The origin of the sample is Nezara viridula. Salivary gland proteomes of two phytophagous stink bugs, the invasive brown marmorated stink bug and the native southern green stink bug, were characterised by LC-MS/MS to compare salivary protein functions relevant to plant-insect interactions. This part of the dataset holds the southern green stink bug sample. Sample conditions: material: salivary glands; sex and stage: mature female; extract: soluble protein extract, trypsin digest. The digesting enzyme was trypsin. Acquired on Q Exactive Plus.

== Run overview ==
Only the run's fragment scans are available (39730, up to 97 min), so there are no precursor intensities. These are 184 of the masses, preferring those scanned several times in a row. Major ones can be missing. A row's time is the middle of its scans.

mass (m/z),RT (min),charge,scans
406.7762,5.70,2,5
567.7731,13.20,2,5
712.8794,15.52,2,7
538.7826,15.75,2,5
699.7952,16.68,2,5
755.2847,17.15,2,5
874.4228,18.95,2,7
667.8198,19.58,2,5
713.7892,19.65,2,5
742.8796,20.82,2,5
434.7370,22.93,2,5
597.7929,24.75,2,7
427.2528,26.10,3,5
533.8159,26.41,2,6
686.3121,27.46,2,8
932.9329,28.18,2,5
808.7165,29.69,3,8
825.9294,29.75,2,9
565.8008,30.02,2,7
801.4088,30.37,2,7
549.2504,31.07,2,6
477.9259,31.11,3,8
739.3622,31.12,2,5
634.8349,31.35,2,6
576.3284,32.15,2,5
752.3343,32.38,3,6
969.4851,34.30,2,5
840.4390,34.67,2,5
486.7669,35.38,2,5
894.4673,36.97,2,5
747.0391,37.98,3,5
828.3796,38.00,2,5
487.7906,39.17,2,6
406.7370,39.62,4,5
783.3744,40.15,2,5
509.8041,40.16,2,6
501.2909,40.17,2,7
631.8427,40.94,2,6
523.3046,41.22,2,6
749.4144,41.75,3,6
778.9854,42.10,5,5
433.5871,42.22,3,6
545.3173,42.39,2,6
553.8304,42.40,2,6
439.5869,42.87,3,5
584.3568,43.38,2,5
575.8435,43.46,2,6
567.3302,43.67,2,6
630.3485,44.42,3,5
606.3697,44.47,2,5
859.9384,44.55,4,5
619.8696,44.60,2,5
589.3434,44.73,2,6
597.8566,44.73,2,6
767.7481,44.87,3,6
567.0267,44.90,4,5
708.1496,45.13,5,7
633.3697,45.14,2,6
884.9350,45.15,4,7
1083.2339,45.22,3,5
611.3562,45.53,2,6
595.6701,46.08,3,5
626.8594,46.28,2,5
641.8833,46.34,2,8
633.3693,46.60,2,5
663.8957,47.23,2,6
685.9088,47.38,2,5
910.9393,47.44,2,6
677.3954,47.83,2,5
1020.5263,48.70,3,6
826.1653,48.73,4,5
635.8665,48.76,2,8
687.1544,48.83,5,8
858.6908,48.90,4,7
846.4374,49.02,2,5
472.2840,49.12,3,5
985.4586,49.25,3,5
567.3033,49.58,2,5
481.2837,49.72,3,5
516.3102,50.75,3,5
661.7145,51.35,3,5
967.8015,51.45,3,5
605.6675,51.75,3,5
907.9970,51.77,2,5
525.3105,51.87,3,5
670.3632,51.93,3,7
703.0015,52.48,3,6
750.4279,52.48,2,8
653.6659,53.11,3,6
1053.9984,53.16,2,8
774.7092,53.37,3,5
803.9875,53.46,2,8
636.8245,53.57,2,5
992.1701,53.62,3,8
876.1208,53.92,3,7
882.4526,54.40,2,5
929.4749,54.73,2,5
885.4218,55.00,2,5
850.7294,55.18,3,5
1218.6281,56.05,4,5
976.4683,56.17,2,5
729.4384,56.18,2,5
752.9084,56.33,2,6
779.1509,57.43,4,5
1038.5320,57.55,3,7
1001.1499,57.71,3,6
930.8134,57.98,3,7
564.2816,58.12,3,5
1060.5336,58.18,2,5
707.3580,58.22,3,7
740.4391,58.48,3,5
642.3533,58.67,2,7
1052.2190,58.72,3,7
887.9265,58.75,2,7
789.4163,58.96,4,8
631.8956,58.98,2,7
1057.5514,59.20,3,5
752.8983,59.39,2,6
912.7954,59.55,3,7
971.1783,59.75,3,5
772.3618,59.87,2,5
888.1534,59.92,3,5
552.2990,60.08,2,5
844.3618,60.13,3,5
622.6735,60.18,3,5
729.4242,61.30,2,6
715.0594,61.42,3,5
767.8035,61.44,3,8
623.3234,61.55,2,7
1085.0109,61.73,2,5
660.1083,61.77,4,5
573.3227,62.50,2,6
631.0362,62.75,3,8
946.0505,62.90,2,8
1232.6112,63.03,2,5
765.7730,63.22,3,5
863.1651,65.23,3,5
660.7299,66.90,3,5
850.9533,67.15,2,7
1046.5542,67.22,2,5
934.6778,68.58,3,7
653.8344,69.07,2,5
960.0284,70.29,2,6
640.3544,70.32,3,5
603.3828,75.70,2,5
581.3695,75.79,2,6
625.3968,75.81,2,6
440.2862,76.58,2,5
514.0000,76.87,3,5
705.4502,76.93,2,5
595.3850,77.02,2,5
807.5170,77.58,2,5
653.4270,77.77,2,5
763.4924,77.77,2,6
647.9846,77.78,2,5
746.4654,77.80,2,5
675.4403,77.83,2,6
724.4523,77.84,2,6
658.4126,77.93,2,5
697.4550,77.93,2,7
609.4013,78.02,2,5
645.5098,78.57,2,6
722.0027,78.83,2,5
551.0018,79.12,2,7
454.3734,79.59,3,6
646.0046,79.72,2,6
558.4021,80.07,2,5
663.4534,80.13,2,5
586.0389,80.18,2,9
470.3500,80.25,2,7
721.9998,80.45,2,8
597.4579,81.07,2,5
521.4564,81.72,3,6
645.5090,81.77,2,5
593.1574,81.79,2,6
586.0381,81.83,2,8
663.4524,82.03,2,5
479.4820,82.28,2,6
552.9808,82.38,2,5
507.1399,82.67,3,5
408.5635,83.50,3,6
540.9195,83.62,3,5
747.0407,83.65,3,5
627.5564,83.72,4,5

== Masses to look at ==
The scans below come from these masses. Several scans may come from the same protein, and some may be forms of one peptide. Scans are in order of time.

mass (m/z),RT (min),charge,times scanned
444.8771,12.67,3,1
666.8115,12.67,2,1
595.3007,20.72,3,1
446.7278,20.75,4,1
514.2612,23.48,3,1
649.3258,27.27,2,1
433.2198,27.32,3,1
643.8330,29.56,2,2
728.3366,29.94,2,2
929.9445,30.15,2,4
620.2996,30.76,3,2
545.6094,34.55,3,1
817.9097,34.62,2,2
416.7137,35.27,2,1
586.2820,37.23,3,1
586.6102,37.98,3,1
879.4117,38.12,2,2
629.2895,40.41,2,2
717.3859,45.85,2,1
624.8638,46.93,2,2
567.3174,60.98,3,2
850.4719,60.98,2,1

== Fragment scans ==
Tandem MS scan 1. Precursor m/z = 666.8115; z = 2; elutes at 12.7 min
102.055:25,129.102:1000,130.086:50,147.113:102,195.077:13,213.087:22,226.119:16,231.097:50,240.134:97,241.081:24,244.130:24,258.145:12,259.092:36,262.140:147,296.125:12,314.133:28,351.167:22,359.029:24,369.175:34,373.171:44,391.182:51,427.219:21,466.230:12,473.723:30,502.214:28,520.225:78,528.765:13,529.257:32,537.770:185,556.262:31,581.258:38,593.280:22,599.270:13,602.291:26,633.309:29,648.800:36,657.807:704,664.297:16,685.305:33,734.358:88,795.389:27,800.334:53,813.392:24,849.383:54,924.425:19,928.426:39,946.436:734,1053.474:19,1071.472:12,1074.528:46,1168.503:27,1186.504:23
Peptide candidates:
- EEKPDTIEEDK (firm, 99%)
Peak annotations: y_1-H2O+ at 129.102; y_8+ at 946.436; p-H2O++ at 657.807; y_9++ at 537.770; y_2+ at 262.140; y_1+ at 147.113; EK-H2O internal at 240.134; y_6+ at 734.358; y_4+ at 520.225; y_7+ at 849.383; y_3+ at 391.182; y_1-NH3+ at 130.086; a_2+ at 231.097; y_9+ at 1074.528; y_3-H2O+ at 373.171; y_8-H2O+ at 928.426; b_5-H2O+ at 581.258; b_2+ at 259.092; b_3-H2O+ at 369.175; PDTIEE internal at 685.305; y_9-NH3++ at 529.257; PDTIE internal at 556.262; y_8++ at 473.723; y_5+ at 633.309; PDT internal at 314.133; y_4-H2O+ at 502.214; b_10-H2O+ at 1168.503; b_7-H2O+ at 795.389; y_10++ at 602.291; a_1+ at 102.055; b_2-H2O+ at 241.081; b_7+ at 813.392; y_2-H2O+ at 244.130; b_10+ at 1186.504; PD internal at 213.087; y_10-H2O++ at 593.280; PDTI internal at 427.219; b_9-H2O+ at 1053.474; b_8-H2O+ at 924.425; y_9-H2O++ at 528.765; b_5+ at 599.270; PDT-H2O internal at 296.125; b_4-H2O+ at 466.230; EK internal at 258.145

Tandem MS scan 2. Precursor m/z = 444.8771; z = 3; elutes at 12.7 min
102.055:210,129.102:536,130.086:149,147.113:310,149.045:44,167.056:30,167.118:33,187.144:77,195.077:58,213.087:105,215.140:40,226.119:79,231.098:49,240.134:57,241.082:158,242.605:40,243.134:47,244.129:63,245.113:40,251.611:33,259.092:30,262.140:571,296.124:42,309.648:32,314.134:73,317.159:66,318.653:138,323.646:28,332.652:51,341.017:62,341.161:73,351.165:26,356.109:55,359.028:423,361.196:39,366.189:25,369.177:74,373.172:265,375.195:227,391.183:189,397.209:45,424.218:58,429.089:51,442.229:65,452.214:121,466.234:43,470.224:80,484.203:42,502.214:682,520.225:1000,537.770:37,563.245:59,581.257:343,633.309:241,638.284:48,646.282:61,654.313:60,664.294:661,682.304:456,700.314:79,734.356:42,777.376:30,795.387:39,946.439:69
The same neutral mass as scan 1, at another charge and at about the same time. Recurring here: that scan's y_1+, y_2+, y_3+, y_4+, y_5+, y_6+, y_8+ and y_9++.
Peptide candidates:
- EEKPDTIEEDK (firm, 99%)
Peak annotations: y_4+ at 520.225; y_4-H2O+ at 502.214; y_2+ at 262.140; y_1-H2O+ at 129.102; b_6-H2O+ at 682.304; b_5-H2O+ at 581.257; y_1+ at 147.113; y_3-H2O+ at 373.172; y_5+ at 633.309; a_1+ at 102.055; y_3+ at 391.183; b_2-H2O+ at 241.082; y_1-NH3+ at 130.086; PD internal at 213.087; EKPD internal at 470.224; b_6+ at 700.314; TI-CO internal at 187.144; b_3-H2O+ at 369.177; PDT internal at 314.134; y_8+ at 946.439; y_5++ at 317.159; KPDT internal at 442.229; y_2-H2O+ at 244.129; a_2+ at 231.098; IE internal at 243.134; b_4-H2O+ at 466.234; PDT-H2O internal at 296.124; y_6+ at 734.356; TI internal at 215.140; y_2-NH3+ at 245.113; b_7-H2O+ at 795.387; y_9++ at 537.770; y_4-H2O++ at 251.611; b_2+ at 259.092

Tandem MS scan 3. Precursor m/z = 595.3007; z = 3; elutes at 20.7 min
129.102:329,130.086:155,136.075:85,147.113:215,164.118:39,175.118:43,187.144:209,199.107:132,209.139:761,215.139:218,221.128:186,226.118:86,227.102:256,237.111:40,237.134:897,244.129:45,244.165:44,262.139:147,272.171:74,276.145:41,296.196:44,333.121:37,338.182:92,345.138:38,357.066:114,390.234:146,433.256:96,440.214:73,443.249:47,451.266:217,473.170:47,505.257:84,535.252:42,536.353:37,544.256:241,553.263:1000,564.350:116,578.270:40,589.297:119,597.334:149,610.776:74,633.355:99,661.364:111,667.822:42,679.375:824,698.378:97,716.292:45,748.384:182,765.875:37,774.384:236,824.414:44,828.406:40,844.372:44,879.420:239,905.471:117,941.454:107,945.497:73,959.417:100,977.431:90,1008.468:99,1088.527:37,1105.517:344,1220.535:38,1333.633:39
Peptide candidates:
- HVTLLDPEMDKDKDK (firm, 99%)
Peak annotations: y_9++ at 553.263; b_2+ at 237.134; b_6+ at 679.375; a_2+ at 209.139; y_9+ at 1105.517; y_1-H2O+ at 129.102; PE internal at 227.102; y_9-H2O++ at 544.256; y_7+ at 879.420; y_13++ at 774.384; TL internal at 215.139; b_4+ at 451.266; y_1+ at 147.113; TL-CO internal at 187.144; y_6+ at 748.384; y_1-NH3+ at 130.086; y_2+ at 262.139; y_3+ at 390.234; PE-CO internal at 199.107; p-H2O+++ at 589.297; b_8+ at 905.471; b_5+ at 564.350; b_6-H2O+ at 661.364; y_5+ at 633.355; y_8+ at 1008.468; b_4-H2O+ at 433.256; b_3+ at 338.182; y_4+ at 505.257; y_10++ at 610.776; y_7++ at 440.214; DPEM internal at 473.170; TLLD internal at 443.249; y_2-H2O+ at 244.129; PEMDKD internal at 716.292; y_11+ at 1333.633; y_10+ at 1220.535; y_13-NH3++ at 765.875; a_5+ at 536.353

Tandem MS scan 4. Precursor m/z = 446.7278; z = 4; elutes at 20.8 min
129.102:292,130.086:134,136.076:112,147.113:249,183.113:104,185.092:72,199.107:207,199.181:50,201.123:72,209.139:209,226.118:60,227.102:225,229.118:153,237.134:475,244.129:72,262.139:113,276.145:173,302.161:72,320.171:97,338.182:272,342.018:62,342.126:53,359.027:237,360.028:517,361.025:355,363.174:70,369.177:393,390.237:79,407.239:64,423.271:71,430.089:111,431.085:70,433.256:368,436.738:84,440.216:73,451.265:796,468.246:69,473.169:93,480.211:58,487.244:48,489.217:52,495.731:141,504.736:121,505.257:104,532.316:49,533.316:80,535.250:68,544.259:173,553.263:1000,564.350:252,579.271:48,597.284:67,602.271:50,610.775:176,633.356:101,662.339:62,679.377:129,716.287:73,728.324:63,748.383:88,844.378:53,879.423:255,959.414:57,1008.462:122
Same neutral mass as scan 3, at another charge and at about the same time. Shared peaks include that scan's y_4+, y_5+, y_6+, y_7+, y_7++, y_8+, y_9++ and y_10++.
Peptide candidates:
- HVTLLDPEMDKDKDK (firm, 99%)
Peak annotations: y_9++ at 553.263; b_4+ at 451.265; b_2+ at 237.134; y_9+++ at 369.177; b_4-H2O+ at 433.256; y_1-H2O+ at 129.102; b_3+ at 338.182; y_7+ at 879.423; b_5+ at 564.350; y_1+ at 147.113; PE internal at 227.102; a_2+ at 209.139; PE-CO internal at 199.107; y_10++ at 610.775; y_9-H2O++ at 544.259; LD internal at 229.118; y_8-H2O++ at 495.731; y_1-NH3+ at 130.086; b_6+ at 679.377; y_8+ at 1008.462; y_8++ at 504.736; y_2+ at 262.139; VT-H2O internal at 183.113; y_4+ at 505.257; y_5+ at 633.356; b_3-H2O+ at 320.171; DPEM internal at 473.169; y_6+ at 748.383; y_3+ at 390.237; y_7++ at 440.216; PEMDKD internal at 716.287; VT internal at 201.123; y_2-H2O+ at 244.129; a_4+ at 423.271; DPE internal at 342.126

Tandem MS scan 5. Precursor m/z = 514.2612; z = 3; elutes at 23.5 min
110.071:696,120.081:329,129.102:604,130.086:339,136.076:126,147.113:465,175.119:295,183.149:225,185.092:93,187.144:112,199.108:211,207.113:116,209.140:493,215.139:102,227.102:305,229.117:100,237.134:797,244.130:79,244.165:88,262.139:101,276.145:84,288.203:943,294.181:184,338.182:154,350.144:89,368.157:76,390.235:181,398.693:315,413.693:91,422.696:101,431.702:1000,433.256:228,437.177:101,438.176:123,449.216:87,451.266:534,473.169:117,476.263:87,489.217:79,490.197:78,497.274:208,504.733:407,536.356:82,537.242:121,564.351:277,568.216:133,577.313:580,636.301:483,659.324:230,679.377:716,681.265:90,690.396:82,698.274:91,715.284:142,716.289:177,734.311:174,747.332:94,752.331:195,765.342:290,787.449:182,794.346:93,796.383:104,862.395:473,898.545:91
Against scan 3, the neutral mass is about 243.12 Da lighter. Shared peaks include scan 3's b_2+, b_3+, b_4+, b_5+, b_6+, y_1+, y_2+ and y_3+. Moved by the same mass, divided by the ion's charge: scan 3's y_7+ to 636.301 (y_5+ here), y_8+ to 765.342 (y_6+ here), y_9+ to 862.395 (y_7+ here), y_9++ to 431.702 (y_7++ here), y_10++ to 489.217 (y_8++ here).
Peptide candidates:
- HVTLLDPEMDKDK (firm, 99%)
Peak annotations: y_7++ at 431.702; b_2+ at 237.134; b_6+ at 679.377; immonium H at 110.071; y_1-H2O+ at 129.102; b_4+ at 451.266; a_2+ at 209.140; y_5+ at 636.301; y_7+ at 862.395; y_1+ at 147.113; y_1-NH3+ at 130.086; PE internal at 227.102; y_6+ at 765.342; b_5+ at 564.351; b_4-H2O+ at 433.256; PE-CO internal at 199.108; y_3+ at 390.235; PEMDKD internal at 716.289; b_3+ at 338.182; y_9-NH3++ at 537.242; DPEM internal at 473.169; TL-CO internal at 187.144; TL internal at 215.139; y_7-H2O++ at 422.696; y_2+ at 262.139; LD internal at 229.117; y_6-H2O+ at 747.332; a_5+ at 536.356; y_8++ at 489.217; y_2-H2O+ at 244.130; MDKD internal at 490.197

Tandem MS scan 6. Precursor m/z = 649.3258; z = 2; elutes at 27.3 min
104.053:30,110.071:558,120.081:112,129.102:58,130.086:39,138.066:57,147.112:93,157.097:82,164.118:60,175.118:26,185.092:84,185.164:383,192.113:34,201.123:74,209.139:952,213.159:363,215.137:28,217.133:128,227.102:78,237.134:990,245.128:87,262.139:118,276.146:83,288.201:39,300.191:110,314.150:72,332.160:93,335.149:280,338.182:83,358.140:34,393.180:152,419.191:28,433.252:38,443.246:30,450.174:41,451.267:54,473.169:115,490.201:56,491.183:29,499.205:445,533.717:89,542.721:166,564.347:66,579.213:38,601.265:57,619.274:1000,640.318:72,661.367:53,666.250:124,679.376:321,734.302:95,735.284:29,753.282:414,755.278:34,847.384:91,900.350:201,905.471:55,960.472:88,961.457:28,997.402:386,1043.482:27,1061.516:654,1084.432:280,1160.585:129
Relative to scan 5, the neutral mass is about 243.12 Da lighter. The peaks in common include that scan's b_2+, b_3+, b_4+, b_5+, b_6+, y_1+ and y_2+. Moved by the same mass: scan 5's y_5+ to 393.180 (y_3+ here), y_7+ to 619.274 (y_5+ here).
Peptide candidates:
- HVTLLDPEMDK (firm, 99%)
Peak annotations: y_5+ at 619.274; b_2+ at 237.134; a_2+ at 209.139; y_9+ at 1061.516; immonium H at 110.071; b_6+ at 679.376; y_3+ at 393.180; y_10+ at 1160.585; y_2+ at 262.139; DPEM internal at 473.169; y_6+ at 734.302; y_1+ at 147.112; y_7+ at 847.384; y_8+ at 960.472; b_3+ at 338.182; PE internal at 227.102; VT internal at 201.123; p-H2O++ at 640.318; b_5+ at 564.347; y_1-H2O+ at 129.102; y_5-H2O+ at 601.265; b_8+ at 905.471; b_4+ at 451.267; b_6-H2O+ at 661.367; y_1-NH3+ at 130.086; b_4-H2O+ at 433.252; PEM internal at 358.140; TLLD internal at 443.246; immonium M at 104.053; TL internal at 215.137

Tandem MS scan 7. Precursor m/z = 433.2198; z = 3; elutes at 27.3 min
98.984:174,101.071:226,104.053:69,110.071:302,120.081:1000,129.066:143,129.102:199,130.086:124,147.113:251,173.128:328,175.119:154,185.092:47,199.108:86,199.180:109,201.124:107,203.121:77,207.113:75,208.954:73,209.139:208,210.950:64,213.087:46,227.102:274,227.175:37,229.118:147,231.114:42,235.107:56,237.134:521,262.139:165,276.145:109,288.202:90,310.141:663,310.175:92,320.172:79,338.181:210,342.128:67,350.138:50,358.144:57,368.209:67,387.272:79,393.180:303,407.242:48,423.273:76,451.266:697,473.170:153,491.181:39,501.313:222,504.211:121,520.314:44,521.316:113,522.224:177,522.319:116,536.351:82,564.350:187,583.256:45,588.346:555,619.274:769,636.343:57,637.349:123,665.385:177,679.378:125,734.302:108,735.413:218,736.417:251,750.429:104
Same neutral mass as scan 6, in a different charge state and at about the same time. Shared peaks include scan 6's b_4+, b_5+, b_6+, y_1+, y_2+, y_3+, y_5+ and y_6+.
Peptide candidates:
- HVTLLDPEMDK (firm, 99%)
Peak annotations: y_5+ at 619.274; b_4+ at 451.266; y_5++ at 310.141; b_2+ at 237.134; VT-CO internal at 173.128; y_3+ at 393.180; immonium H at 110.071; PE internal at 227.102; y_1+ at 147.113; b_3+ at 338.181; a_2+ at 209.139; y_1-H2O+ at 129.102; b_5+ at 564.350; y_4+ at 522.224; y_2+ at 262.139; DPEM internal at 473.170; LD internal at 229.118; b_6+ at 679.378; y_1-NH3+ at 130.086; y_4-H2O+ at 504.211; LL-CO internal at 199.180; y_6+ at 734.302; VT internal at 201.124; PE-CO internal at 199.108; a_5+ at 536.351; b_3-H2O+ at 320.172; a_4+ at 423.273; immonium M at 104.053; DPE internal at 342.128; PEM internal at 358.144; DP-CO internal at 185.092; DP internal at 213.087; LL internal at 227.175
Probably mixed in: GAFSNVLR, charge 2, m/z 432.24; its peaks: b_2+ at 129.066; y_1+ at 175.119; y_2+ at 288.202; y_3+ at 387.272; y_4+ at 501.313; y_5+ at 588.346; y_6+ at 735.413

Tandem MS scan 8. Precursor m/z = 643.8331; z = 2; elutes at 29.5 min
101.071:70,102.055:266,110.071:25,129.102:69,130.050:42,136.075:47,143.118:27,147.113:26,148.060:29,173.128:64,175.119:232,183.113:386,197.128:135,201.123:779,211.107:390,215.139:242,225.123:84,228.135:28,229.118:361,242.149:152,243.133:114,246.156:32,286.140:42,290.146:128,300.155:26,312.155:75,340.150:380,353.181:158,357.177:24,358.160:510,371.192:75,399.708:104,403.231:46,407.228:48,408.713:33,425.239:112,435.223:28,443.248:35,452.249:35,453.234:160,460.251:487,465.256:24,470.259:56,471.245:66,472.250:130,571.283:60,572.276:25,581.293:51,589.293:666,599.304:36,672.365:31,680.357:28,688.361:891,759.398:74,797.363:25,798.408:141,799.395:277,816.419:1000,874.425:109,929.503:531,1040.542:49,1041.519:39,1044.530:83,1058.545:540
Peptide candidates:
- EVEIQVEGIDR (firm, 99%)
Peak annotations: y_7+ at 816.419; y_6+ at 688.361; a_2+ at 201.123; y_5+ at 589.293; y_9+ at 1058.545; y_8+ at 929.503; b_3+ at 358.160; y_4+ at 460.251; b_2-H2O+ at 211.107; b_3-H2O+ at 340.150; b_2+ at 229.118; y_7-NH3+ at 799.395; a_1+ at 102.055; EI-CO internal at 215.139; y_1+ at 175.119; b_4-H2O+ at 453.234; EIQ-H2O internal at 353.181; IQ internal at 242.149; y_7-H2O+ at 798.408; y_2+ at 290.146; EI internal at 243.133; y_7-H2O++ at 399.708; EI-H2O internal at 225.123; EIQ internal at 371.192; immonium Q at 101.071; b_4+ at 471.245; y_5-H2O+ at 571.283; VEIQ internal at 470.259; b_5-H2O+ at 581.293; y_9-H2O+ at 1040.542; y_3+ at 403.231; VEG internal at 286.140; y_9-NH3+ at 1041.519; b_5+ at 599.304; a_4+ at 443.248; y_7++ at 408.713; b_6-H2O+ at 680.357; QV internal at 228.135; EGI internal at 300.155; y_8++ at 465.256; QVE internal at 357.177

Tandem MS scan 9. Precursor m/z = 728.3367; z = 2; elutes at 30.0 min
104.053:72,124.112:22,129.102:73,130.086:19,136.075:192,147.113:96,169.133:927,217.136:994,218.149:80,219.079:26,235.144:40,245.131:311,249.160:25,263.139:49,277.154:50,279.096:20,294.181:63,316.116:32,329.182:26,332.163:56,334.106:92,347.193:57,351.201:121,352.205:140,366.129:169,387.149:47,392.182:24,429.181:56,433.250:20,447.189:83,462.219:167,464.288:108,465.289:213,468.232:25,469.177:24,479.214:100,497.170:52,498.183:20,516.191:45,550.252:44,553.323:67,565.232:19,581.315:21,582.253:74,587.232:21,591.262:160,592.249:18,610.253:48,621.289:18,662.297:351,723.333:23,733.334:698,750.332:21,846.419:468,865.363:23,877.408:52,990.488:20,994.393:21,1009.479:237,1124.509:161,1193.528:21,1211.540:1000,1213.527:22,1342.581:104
Peptide candidates:
- LMSDYLAAEDEAK (firm, 99%)
Peak annotations: y_11+ at 1211.540; a_2+ at 217.136; y_7+ at 733.334; y_8+ at 846.419; y_6+ at 662.297; b_2+ at 245.131; y_9+ at 1009.479; immonium Y at 136.075; SDY internal at 366.129; y_4+ at 462.219; y_10+ at 1124.509; y_5+ at 591.262; y_12+ at 1342.581; SDYL internal at 479.214; y_1+ at 147.113; MSD internal at 334.106; b_4+ at 447.189; y_2+ at 218.149; y_1-H2O+ at 129.102; immonium M at 104.053; y_3+ at 347.193; b_3+ at 332.163; b_4-H2O+ at 429.181; MSDY internal at 497.170; YL internal at 277.154; b_5+ at 610.253; AAED internal at 387.149; AED internal at 316.116; y_3-H2O+ at 329.182; MS internal at 219.079; YL-CO internal at 249.160; DYL internal at 392.182; b_6+ at 723.333; y_11-H2O+ at 1193.528; DY internal at 279.096; y_1-NH3+ at 130.086

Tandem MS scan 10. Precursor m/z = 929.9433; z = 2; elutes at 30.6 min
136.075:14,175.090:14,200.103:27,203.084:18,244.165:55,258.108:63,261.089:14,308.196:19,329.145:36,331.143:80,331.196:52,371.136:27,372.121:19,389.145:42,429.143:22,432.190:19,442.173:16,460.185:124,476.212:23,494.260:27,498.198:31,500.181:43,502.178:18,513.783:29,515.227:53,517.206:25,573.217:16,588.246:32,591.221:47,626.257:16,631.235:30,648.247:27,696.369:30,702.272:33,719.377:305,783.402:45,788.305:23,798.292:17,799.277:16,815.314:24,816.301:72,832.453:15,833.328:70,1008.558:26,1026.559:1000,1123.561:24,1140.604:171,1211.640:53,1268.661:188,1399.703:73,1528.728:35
Peptide candidates:
- MAQEMGANPPLPGAYSPK (firm, 99%)
Peak annotations: y_10+ at 1026.559; y_7+ at 719.377; y_13+ at 1268.661; y_11+ at 1140.604; b_4+ at 460.185; b_3+ at 331.143; y_14+ at 1399.703; b_8-NH3+ at 816.301; b_8+ at 833.328; QE internal at 258.108; y_2+ at 244.165; y_12+ at 1211.640; y_3+ at 331.196; b_5+ at 591.221; QEM internal at 389.145; AQE internal at 329.145; y_10++ at 513.783; QEM-H2O internal at 371.136; b_6+ at 648.247; AQ internal at 200.103; y_4+ at 494.260; y_10-H2O+ at 1008.558; b_8-H2O+ at 815.314; PGAYS internal at 476.212; PPL internal at 308.196; a_4+ at 432.190; b_2+ at 203.084; b_4-H2O+ at 442.173; b_5-H2O+ at 573.217; y_8+ at 832.453; a_2+ at 175.090; immonium Y at 136.075; EM internal at 261.089

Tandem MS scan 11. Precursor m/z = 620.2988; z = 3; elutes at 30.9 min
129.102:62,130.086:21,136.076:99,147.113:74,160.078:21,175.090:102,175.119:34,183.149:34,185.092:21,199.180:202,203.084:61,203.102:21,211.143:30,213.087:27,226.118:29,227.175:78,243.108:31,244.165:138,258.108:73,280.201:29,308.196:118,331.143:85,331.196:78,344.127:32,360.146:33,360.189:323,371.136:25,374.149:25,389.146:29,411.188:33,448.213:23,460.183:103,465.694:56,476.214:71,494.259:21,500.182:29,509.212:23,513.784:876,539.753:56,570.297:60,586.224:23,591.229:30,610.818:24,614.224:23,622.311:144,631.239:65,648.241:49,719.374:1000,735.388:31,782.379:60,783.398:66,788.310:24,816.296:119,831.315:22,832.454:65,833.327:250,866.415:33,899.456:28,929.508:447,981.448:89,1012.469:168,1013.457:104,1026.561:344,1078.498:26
The same neutral mass as scan 10, in a different charge state and at about the same time. The peaks in common include scan 10's b_8+, y_2+, y_3+, y_4+, y_7+, y_8+, y_10+ and y_10++.
Peptide candidates:
- MAQEMGANPPLPGAYSPK (firm, 99%)
Peak annotations: y_7+ at 719.374; y_10++ at 513.784; y_9+ at 929.508; y_10+ at 1026.561; y_7++ at 360.189; b_8+ at 833.327; y_2+ at 244.165; b_8-NH3+ at 816.296; PPL internal at 308.196; b_4+ at 460.183; a_2+ at 175.090; immonium Y at 136.076; b_3+ at 331.143; y_3+ at 331.196; y_1+ at 147.113; QE internal at 258.108; PGAYS internal at 476.214; y_8+ at 832.454; y_1-H2O+ at 129.102; b_2+ at 203.084; b_6+ at 648.241; PL-CO internal at 183.149; GAN internal at 243.108; b_5+ at 591.229; PL internal at 211.143; QEM internal at 389.146; PGA internal at 226.118; QEM-H2O internal at 371.136; MGAN internal at 374.149; y_4+ at 494.259; SP internal at 185.092; y_1-NH3+ at 130.086

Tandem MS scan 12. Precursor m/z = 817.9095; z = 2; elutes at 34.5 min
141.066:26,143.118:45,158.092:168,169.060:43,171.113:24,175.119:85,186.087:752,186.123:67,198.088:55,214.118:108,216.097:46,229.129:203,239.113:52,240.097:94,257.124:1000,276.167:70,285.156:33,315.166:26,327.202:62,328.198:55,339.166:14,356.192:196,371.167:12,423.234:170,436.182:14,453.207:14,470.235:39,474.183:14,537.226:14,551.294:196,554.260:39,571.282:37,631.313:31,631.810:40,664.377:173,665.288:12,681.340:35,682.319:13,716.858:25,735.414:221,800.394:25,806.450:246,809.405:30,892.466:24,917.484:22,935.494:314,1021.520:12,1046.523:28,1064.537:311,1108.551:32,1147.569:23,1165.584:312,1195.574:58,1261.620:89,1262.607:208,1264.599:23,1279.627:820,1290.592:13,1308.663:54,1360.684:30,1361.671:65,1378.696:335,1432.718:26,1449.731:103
Peptide candidates:
- NAAVNTEEAALQFTR (firm, 99%)
Peak annotations: b_3+ at 257.124; y_11+ at 1279.627; b_2+ at 186.087; y_12+ at 1378.696; y_8+ at 935.494; y_10+ at 1165.584; y_9+ at 1064.537; y_7+ at 806.450; y_6+ at 735.414; y_11-NH3+ at 1262.607; a_3+ at 229.129; y_4+ at 551.294; b_4+ at 356.192; y_5+ at 664.377; y_3+ at 423.234; a_2+ at 158.092; VN internal at 214.118; y_13+ at 1449.731; b_3-NH3+ at 240.097; y_11-H2O+ at 1261.620; y_1+ at 175.119; y_2+ at 276.167; VN-CO internal at 186.123; y_12-NH3+ at 1361.671; NT-H2O internal at 198.088; a_4+ at 328.198; b_3-H2O+ at 239.113; NT internal at 216.097; AV-CO internal at 143.118; b_2-NH3+ at 169.060; y_11-NH3++ at 631.810; b_6-NH3+ at 554.260; b_5+ at 470.235; b_6+ at 571.282; y_12-NH3++ at 681.340; AVN internal at 285.156; y_11-H2O++ at 631.313; y_12-H2O+ at 1360.684; y_9-H2O+ at 1046.523; VNT internal at 315.166; y_13-NH3+ at 1432.718; y_13-NH3++ at 716.858; AV internal at 171.113; y_10-H2O+ at 1147.569; y_8-H2O+ at 917.484; b_5-NH3+ at 453.207; b_4-NH3+ at 339.166; NTEE internal at 474.183; b_7-H2O+ at 682.319

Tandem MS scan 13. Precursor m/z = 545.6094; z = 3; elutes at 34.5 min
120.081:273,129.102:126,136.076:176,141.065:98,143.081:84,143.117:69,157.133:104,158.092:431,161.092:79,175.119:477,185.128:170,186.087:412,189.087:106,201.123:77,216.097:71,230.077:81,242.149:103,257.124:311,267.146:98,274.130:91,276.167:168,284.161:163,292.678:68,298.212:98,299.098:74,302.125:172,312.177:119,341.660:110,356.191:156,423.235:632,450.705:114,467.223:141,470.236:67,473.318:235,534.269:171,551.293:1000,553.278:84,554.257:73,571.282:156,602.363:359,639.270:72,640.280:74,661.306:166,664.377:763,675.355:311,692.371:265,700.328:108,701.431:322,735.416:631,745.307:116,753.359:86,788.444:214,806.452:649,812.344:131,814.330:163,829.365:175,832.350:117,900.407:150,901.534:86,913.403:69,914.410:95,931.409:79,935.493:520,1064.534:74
The same neutral mass as scan 12, in a different charge state and at about the same time. Recurring here: scan 12's y_2+, y_3+, y_4+, y_5+, y_6+, y_7+, y_8+ and y_9+.
Peptide candidates:
- NAAVNTEEAALQFTR (firm, 99%)
Peak annotations: y_4+ at 551.293; y_5+ at 664.377; y_7+ at 806.452; y_3+ at 423.235; y_6+ at 735.416; y_8+ at 935.493; y_1+ at 175.119; a_2+ at 158.092; b_2+ at 186.087; b_3+ at 257.124; immonium F at 120.081; y_7-H2O+ at 788.444; b_8+ at 829.365; y_4-NH3+ at 534.269; AL internal at 185.128; y_2+ at 276.167; b_6+ at 571.282; b_4+ at 356.191; b_9+ at 900.407; b_8-NH3+ at 812.344; b_7+ at 700.328; AL-CO internal at 157.133; LQ internal at 242.149; y_4-H2O++ at 267.146; AA internal at 143.081; b_6-H2O+ at 553.278; y_9+ at 1064.534; b_6-NH3+ at 554.257; NT internal at 216.097; b_5+ at 470.236

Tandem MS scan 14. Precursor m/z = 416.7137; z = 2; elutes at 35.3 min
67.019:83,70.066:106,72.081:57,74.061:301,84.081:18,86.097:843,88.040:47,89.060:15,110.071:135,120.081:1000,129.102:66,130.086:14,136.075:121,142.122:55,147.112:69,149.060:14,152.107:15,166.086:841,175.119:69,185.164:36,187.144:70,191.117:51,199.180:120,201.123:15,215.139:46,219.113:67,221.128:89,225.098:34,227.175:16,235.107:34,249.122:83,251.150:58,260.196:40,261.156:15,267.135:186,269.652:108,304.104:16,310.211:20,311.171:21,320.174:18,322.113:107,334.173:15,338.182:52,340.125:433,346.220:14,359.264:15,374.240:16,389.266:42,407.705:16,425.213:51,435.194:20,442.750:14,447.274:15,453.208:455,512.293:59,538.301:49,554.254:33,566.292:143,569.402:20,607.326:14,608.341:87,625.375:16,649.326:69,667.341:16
Peptide candidates:
- DSHLITF (fair, 80%)
Peak annotations: immonium F at 120.081; immonium L/I at 86.097; y_1+ at 166.086; b_4+ at 453.208; b_3+ at 340.125; immonium T at 74.061; y_2+ at 267.135; b_5+ at 566.292; immonium H at 110.071; LI-CO internal at 199.180; b_3-H2O+ at 322.113; y_2-H2O+ at 249.122; IT-CO internal at 187.144; b_6-H2O+ at 649.326; HL internal at 251.150; SHL internal at 338.182; a_4+ at 425.213; a_5+ at 538.301; a_1+ at 88.040; IT internal at 215.139; SH internal at 225.098; b_4-H2O+ at 435.194; SHL-H2O internal at 320.174; b_6+ at 667.341; LI internal at 227.175; p-H2O++ at 407.705; b_6++ at 334.173

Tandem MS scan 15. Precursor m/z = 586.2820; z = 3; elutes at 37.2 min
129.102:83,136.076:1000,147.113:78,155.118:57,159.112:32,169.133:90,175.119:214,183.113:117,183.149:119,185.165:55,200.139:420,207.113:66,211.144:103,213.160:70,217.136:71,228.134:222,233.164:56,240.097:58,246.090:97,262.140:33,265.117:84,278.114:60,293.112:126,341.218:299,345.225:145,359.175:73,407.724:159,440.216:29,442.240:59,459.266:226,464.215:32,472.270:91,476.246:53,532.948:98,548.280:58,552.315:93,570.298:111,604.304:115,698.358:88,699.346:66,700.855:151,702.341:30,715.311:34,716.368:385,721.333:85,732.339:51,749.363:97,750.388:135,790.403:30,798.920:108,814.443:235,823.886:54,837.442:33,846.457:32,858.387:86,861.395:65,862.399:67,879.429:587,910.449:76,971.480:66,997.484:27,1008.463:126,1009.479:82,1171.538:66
Peptide candidates:
- NLLMNYEYEQNGIR (firm, 99%)
Peak annotations: immonium Y at 136.076; y_7+ at 879.429; a_2+ at 200.139; y_6+ at 716.368; b_3+ at 341.218; y_4+ at 459.266; b_2+ at 228.134; y_1+ at 175.119; y_3+ at 345.225; YE internal at 293.112; y_8+ at 1008.463; y_5-NH3+ at 570.298; b_6+ at 749.363; MN internal at 246.090; y_6-H2O+ at 698.358; YE-CO internal at 265.117; LMN internal at 359.175; y_7-NH3+ at 862.399; y_6-NH3+ at 699.346; y_9+ at 1171.538; NY internal at 278.114; y_4-NH3+ at 442.240; b_6-NH3+ at 732.339; y_7++ at 440.216

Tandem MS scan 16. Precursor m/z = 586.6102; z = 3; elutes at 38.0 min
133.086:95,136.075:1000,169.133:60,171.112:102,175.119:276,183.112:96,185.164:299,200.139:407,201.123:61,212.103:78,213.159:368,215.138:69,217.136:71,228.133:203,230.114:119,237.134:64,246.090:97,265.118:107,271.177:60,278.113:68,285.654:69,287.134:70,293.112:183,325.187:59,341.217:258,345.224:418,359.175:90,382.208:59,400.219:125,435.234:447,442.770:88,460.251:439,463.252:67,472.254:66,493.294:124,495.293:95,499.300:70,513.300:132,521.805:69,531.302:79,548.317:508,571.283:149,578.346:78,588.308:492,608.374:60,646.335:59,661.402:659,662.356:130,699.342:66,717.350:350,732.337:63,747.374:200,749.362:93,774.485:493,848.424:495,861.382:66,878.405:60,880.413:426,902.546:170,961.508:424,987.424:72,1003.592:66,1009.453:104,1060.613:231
Against scan 15, the neutral mass is about 0.98 Da heavier. Shared peaks include that scan's b_2+, b_3+, b_6+, y_1+ and y_3+. Moved by the same mass: scan 15's y_4+ to 460.251, y_6+ to 717.350, y_7+ to 880.413, y_8+ to 1009.453.
Peptide candidates:
- NLLMNYEYEQN(deam)GIR (firm, 99%)
Peak annotations: immonium Y at 136.075; y_5+ at 588.308; y_4+ at 460.251; y_7+ at 880.413; y_3+ at 345.224; a_2+ at 200.139; y_6+ at 717.350; y_1+ at 175.119; b_3+ at 341.217; b_2+ at 228.133; YE internal at 293.112; y_5-NH3+ at 571.283; YE-CO internal at 265.118; y_8+ at 1009.453; GI internal at 171.112; MN internal at 246.090; b_6+ at 749.362; y_6++ at 359.175; NY internal at 278.113; y_6-H2O+ at 699.342; b_4+ at 472.254; b_7-NH3+ at 861.382; b_6-NH3+ at 732.337; y_2-NH3+ at 271.177; b_7+ at 878.405

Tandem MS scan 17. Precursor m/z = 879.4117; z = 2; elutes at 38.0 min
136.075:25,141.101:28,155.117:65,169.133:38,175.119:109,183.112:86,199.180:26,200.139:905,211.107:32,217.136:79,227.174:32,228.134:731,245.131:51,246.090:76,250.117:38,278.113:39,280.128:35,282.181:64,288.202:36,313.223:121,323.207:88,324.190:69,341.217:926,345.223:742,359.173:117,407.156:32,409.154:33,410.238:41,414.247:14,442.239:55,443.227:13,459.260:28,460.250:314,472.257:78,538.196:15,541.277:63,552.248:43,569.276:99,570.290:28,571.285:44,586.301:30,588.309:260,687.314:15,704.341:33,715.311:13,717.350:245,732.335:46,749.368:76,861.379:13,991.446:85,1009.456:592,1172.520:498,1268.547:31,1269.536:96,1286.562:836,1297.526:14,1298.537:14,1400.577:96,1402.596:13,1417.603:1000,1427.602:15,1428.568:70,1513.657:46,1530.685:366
The same neutral mass as scan 16, in a different charge state and at about the same time. Shared peaks include scan 16's b_4+, b_6+, y_1+, y_3+, y_4+, y_5+, y_6+ and y_8+.
Peptide candidates:
- NLLMNYEYEQN(deam)GIR (firm, 99%)
Peak annotations: y_11+ at 1417.603; b_3+ at 341.217; a_2+ at 200.139; y_10+ at 1286.562; y_3+ at 345.223; b_2+ at 228.134; y_8+ at 1009.456; y_9+ at 1172.520; y_12+ at 1530.685; y_4+ at 460.250; y_5+ at 588.309; y_6+ at 717.350; a_3+ at 313.223; LMN internal at 359.173; y_1+ at 175.119; b_5-NH3+ at 569.276; y_10-NH3+ at 1269.536; y_11-NH3+ at 1400.577; b_3-H2O+ at 323.207; y_8-H2O+ at 991.446; LM-CO internal at 217.136; b_4+ at 472.257; b_6+ at 749.368; MN internal at 246.090; b_3-NH3+ at 324.190; y_4-H2O+ at 442.239; LM internal at 245.131; y_12-NH3+ at 1513.657; b_6-NH3+ at 732.335; y_5-NH3+ at 571.285; NY internal at 278.113; NY-CO internal at 250.117; y_2+ at 288.202; MNY internal at 409.154; LL internal at 227.174; b_2-NH3+ at 211.107; NYE internal at 407.156; y_10-H2O+ at 1268.547; b_5+ at 586.301; LL-CO internal at 199.180; immonium Y at 136.075; MNYE internal at 538.196; y_4-NH3+ at 443.227; b_7-NH3+ at 861.379

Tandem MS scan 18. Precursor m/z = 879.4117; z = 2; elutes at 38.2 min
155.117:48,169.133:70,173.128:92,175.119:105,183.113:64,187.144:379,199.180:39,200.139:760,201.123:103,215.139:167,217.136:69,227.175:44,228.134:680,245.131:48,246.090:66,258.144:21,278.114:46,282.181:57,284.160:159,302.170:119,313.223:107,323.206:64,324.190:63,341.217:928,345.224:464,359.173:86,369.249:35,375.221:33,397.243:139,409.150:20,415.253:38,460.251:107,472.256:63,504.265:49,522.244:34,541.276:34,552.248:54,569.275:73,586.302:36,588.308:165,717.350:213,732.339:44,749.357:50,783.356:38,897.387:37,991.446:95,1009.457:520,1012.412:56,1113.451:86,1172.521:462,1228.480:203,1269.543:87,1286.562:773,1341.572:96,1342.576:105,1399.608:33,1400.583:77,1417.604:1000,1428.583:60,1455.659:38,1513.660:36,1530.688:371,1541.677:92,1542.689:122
Same precursor as scan 17 and at about the same time. Shared peaks include scan 17's y_4+, y_5+, y_6+, y_8+, y_9+, y_10+, y_11+ and y_12+.
Peptide candidates:
- NLLMNYEYEQN(deam)GIR (firm, 99%)
Peak annotations: y_11+ at 1417.604; b_3+ at 341.217; y_10+ at 1286.562; a_2+ at 200.139; b_2+ at 228.134; y_8+ at 1009.457; y_3+ at 345.224; y_9+ at 1172.521; y_12+ at 1530.688; y_6+ at 717.350; y_5+ at 588.308; y_4+ at 460.251; a_3+ at 313.223; y_1+ at 175.119; y_8-H2O+ at 991.446; y_10-NH3+ at 1269.543; LMN internal at 359.173; y_11-NH3+ at 1400.583; b_5-NH3+ at 569.275; LM-CO internal at 217.136; MN internal at 246.090; b_3-H2O+ at 323.206; b_4+ at 472.256; b_3-NH3+ at 324.190; b_6+ at 749.357; LM internal at 245.131; NY internal at 278.114; LL internal at 227.175; b_6-NH3+ at 732.339; LL-CO internal at 199.180; b_5+ at 586.302; y_12-NH3+ at 1513.660; MNY internal at 409.150

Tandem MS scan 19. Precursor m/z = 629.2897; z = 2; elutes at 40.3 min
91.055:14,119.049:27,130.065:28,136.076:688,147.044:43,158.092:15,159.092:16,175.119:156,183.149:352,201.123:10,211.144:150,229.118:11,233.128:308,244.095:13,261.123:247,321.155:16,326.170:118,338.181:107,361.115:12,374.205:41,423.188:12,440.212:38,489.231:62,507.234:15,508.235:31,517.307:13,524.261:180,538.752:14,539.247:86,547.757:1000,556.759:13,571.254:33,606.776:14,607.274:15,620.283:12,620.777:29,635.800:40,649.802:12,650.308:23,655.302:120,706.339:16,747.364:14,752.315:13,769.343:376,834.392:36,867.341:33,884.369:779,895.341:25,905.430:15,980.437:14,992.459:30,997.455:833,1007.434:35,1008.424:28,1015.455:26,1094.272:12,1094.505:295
Peptide candidates:
- YPLDNMWYR (firm, 99%)
Peak annotations: y_8++ at 547.757; y_7+ at 997.455; y_6+ at 884.369; immonium Y at 136.076; y_5+ at 769.343; PL-CO internal at 183.149; a_2+ at 233.128; y_8+ at 1094.505; b_2+ at 261.123; y_3+ at 524.261; y_1+ at 175.119; PL internal at 211.144; y_4+ at 655.302; PLD internal at 326.170; y_2+ at 338.181; y_8-NH3++ at 539.247; b_4+ at 489.231; b_3+ at 374.205; PLDN internal at 440.212; y_6-NH3+ at 867.341; PLDNM internal at 571.254; p-NH3++ at 620.777; y_2-NH3+ at 321.155; immonium W at 159.092; y_3-NH3+ at 507.234; y_1-NH3+ at 158.092; y_8-H2O++ at 538.752; y_7-NH3+ at 980.437; y_5-NH3+ at 752.315; p-H2O++ at 620.283; DNM internal at 361.115; LD internal at 229.118; LD-CO internal at 201.123

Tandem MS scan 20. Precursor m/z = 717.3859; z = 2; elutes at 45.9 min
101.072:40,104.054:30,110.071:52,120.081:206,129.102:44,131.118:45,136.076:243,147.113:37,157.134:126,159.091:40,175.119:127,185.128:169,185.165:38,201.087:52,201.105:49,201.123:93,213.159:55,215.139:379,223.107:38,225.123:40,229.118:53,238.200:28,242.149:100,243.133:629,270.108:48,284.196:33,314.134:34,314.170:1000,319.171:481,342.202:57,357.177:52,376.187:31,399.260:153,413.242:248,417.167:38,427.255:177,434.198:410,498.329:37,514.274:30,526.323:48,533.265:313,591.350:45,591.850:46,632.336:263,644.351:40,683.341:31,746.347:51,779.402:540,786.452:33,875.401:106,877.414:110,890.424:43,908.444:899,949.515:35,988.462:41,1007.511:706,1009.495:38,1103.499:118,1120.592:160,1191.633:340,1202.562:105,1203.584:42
Peptide candidates:
- IEALVEFVVN(deam)GSR (firm, 99%)
Peak annotations: b_3+ at 314.170; y_8+ at 908.444; y_9+ at 1007.511; b_2+ at 243.133; y_7+ at 779.402; y_3+ at 319.171; y_4+ at 434.198; a_2+ at 215.139; y_11+ at 1191.633; y_5+ at 533.265; y_6+ at 632.336; immonium F at 120.081; b_4+ at 427.255; AL internal at 185.128; y_10+ at 1120.592; a_4+ at 399.260; y_1+ at 175.119; AL-CO internal at 157.134; VE-CO internal at 201.123; LVE internal at 342.202; LV internal at 213.159; VE internal at 229.118; EA internal at 201.087; b_5+ at 526.323; b_2-H2O+ at 225.123; LV-CO internal at 185.165; y_4-NH3+ at 417.167; a_5+ at 498.329; ALV internal at 284.196; VEF internal at 376.187

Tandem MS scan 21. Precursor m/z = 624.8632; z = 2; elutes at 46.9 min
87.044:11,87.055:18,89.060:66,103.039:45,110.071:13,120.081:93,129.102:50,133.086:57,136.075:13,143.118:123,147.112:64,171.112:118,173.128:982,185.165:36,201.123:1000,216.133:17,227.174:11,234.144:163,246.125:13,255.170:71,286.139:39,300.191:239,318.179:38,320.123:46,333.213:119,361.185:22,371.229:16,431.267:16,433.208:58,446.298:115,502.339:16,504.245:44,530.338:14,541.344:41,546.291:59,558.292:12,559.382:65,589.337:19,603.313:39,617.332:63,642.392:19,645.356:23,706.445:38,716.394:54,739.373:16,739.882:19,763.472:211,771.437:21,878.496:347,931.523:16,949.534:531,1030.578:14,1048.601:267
Peptide candidates:
- SLVADGFLLVSK (firm, 99%)
Peak annotations: b_2+ at 201.123; a_2+ at 173.128; y_9+ at 949.534; y_8+ at 878.496; y_10+ at 1048.601; b_3+ at 300.191; y_7+ at 763.472; y_2+ at 234.144; VA-CO internal at 143.118; y_3+ at 333.213; VA internal at 171.112; y_4+ at 446.298; immonium F at 120.081; y_5+ at 559.382; y_1+ at 147.112; DGFL internal at 433.208; y_1-H2O+ at 129.102; DGF internal at 320.123; VAD internal at 286.139; y_6+ at 706.445; GFL internal at 318.179; y_2-H2O+ at 216.133; GFLL internal at 431.267; b_4+ at 371.229; y_9-H2O+ at 931.523; LL internal at 227.174

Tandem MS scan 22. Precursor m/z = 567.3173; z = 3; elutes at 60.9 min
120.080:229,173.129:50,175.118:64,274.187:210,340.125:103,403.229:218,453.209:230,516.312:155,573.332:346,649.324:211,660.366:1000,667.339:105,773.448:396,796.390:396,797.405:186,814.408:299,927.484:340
Peptide candidates:
- DSHLITFLLSGIEVR (firm, 99%)
Peak annotations: y_6+ at 660.366; b_7-H2O+ at 796.390; y_7+ at 773.448; y_5+ at 573.332; b_8+ at 927.484; b_7+ at 814.408; b_4+ at 453.209; immonium F at 120.080; y_3+ at 403.229; b_6-H2O+ at 649.324; y_2+ at 274.187; y_4+ at 516.312; b_6+ at 667.339; b_3+ at 340.125; y_1+ at 175.118

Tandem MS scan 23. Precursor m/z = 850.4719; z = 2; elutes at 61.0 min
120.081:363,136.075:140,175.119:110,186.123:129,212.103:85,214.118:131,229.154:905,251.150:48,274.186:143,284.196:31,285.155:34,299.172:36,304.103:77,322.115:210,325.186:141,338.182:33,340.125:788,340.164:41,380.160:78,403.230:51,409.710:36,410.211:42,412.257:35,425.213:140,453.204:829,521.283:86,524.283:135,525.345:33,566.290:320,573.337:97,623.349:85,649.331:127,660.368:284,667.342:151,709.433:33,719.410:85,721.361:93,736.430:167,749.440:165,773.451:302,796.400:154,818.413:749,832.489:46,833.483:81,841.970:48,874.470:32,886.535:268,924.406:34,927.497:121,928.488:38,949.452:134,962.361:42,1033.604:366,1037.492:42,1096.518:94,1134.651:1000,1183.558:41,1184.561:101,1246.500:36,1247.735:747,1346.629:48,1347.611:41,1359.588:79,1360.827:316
Same neutral mass as scan 22, in a different charge state and at about the same time. Recurring here: scan 22's b_6+, b_8+, y_1+, y_2+, y_3+, y_5+, y_6+ and y_7+.
Peptide candidates:
- DSHLITFLLSGIEVR (firm, 99%)
Peak annotations: y_10+ at 1134.651; b_4+ at 453.204; b_3+ at 340.125; y_11+ at 1247.735; y_9+ at 1033.604; immonium F at 120.081; b_5+ at 566.290; y_12+ at 1360.827; y_7+ at 773.451; y_6+ at 660.368; y_8+ at 886.535; b_3-H2O+ at 322.115; y_13++ at 749.440; b_7-H2O+ at 796.400; b_6+ at 667.342; y_2+ at 274.186; a_4+ at 425.213; b_6-H2O+ at 649.331; b_8+ at 927.497; y_1+ at 175.119; y_5+ at 573.337; y_3+ at 403.230; HL internal at 251.150; SHL internal at 338.182

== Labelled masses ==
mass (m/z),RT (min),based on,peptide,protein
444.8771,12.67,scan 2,EEKPDTIEEDK,Staphylococcal nuclease domain-containing protein 1 (A0A9P0EE14)
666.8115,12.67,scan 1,EEKPDTIEEDK,Staphylococcal nuclease domain-containing protein 1 (A0A9P0EE14)
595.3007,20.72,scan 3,HVTLLDPEMDKDKDK,Staphylococcal nuclease domain-containing protein 1 (A0A9P0EE14)
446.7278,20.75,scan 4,HVTLLDPEMDKDKDK,Staphylococcal nuclease domain-containing protein 1 (A0A9P0EE14)
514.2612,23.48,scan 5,HVTLLDPEMDKDK,Staphylococcal nuclease domain-containing protein 1 (A0A9P0EE14)
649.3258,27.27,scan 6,HVTLLDPEMDK,Staphylococcal nuclease domain-containing protein 1 (A0A9P0EE14)
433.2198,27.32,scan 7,HVTLLDPEMDK,Staphylococcal nuclease domain-containing protein 1 (A0A9P0EE14)
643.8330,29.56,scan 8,EVEIQVEGIDR,Staphylococcal nuclease domain-containing protein 1 (A0A9P0EE14)
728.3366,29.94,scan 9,LMSDYLAAEDEAK,Staphylococcal nuclease domain-containing protein 1 (A0A9P0EE14)
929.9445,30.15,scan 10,MAQEMGANPPLPGAYSPK,Staphylococcal nuclease domain-containing protein 1 (A0A9P0EE14)
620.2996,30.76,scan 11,MAQEMGANPPLPGAYSPK,Staphylococcal nuclease domain-containing protein 1 (A0A9P0EE14)
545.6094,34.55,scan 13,NAAVNTEEAALQFTR,Staphylococcal nuclease domain-containing protein 1 (A0A9P0EE14)
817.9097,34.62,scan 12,NAAVNTEEAALQFTR,Staphylococcal nuclease domain-containing protein 1 (A0A9P0EE14)
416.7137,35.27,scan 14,DSHLITF (uncertain),"Staphylococcal nuclease domain-containing protein 1 (A0A9P0EE14), if the peptide is right"
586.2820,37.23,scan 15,NLLMNYEYEQNGIR,Staphylococcal nuclease domain-containing protein 1 (A0A9P0EE14)
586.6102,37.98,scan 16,NLLMNYEYEQN(deam)GIR,Staphylococcal nuclease domain-containing protein 1 (A0A9P0EE14)
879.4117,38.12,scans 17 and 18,NLLMNYEYEQN(deam)GIR,Staphylococcal nuclease domain-containing protein 1 (A0A9P0EE14)
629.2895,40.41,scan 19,YPLDNMWYR,Staphylococcal nuclease domain-containing protein 1 (A0A9P0EE14)
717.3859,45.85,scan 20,IEALVEFVVN(deam)GSR,Staphylococcal nuclease domain-containing protein 1 (A0A9P0EE14)
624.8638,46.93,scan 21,SLVADGFLLVSK,Staphylococcal nuclease domain-containing protein 1 (A0A9P0EE14)
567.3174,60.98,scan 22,DSHLITFLLSGIEVR,Staphylococcal nuclease domain-containing protein 1 (A0A9P0EE14)
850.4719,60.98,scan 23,DSHLITFLLSGIEVR,Staphylococcal nuclease domain-containing protein 1 (A0A9P0EE14)

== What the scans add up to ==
- Scans 1, 2, 3, 4, 5, 6, 7, 8, 9, 10, 11, 12, 13, 15, 16, 17, 18, 19, 20, 21, 22 and 23: 13 peptides of Staphylococcal nuclease domain-containing protein 1 (NEZAVI_LOCUS5186, A0A9P0EE14). These scans cover residues 527-539, 547-561, 565-579, 586-596, 655-665, 704-721, 730-738, 816-844, 850-861 and 870-882 of its 906 residues. Scan 14 may belong here too.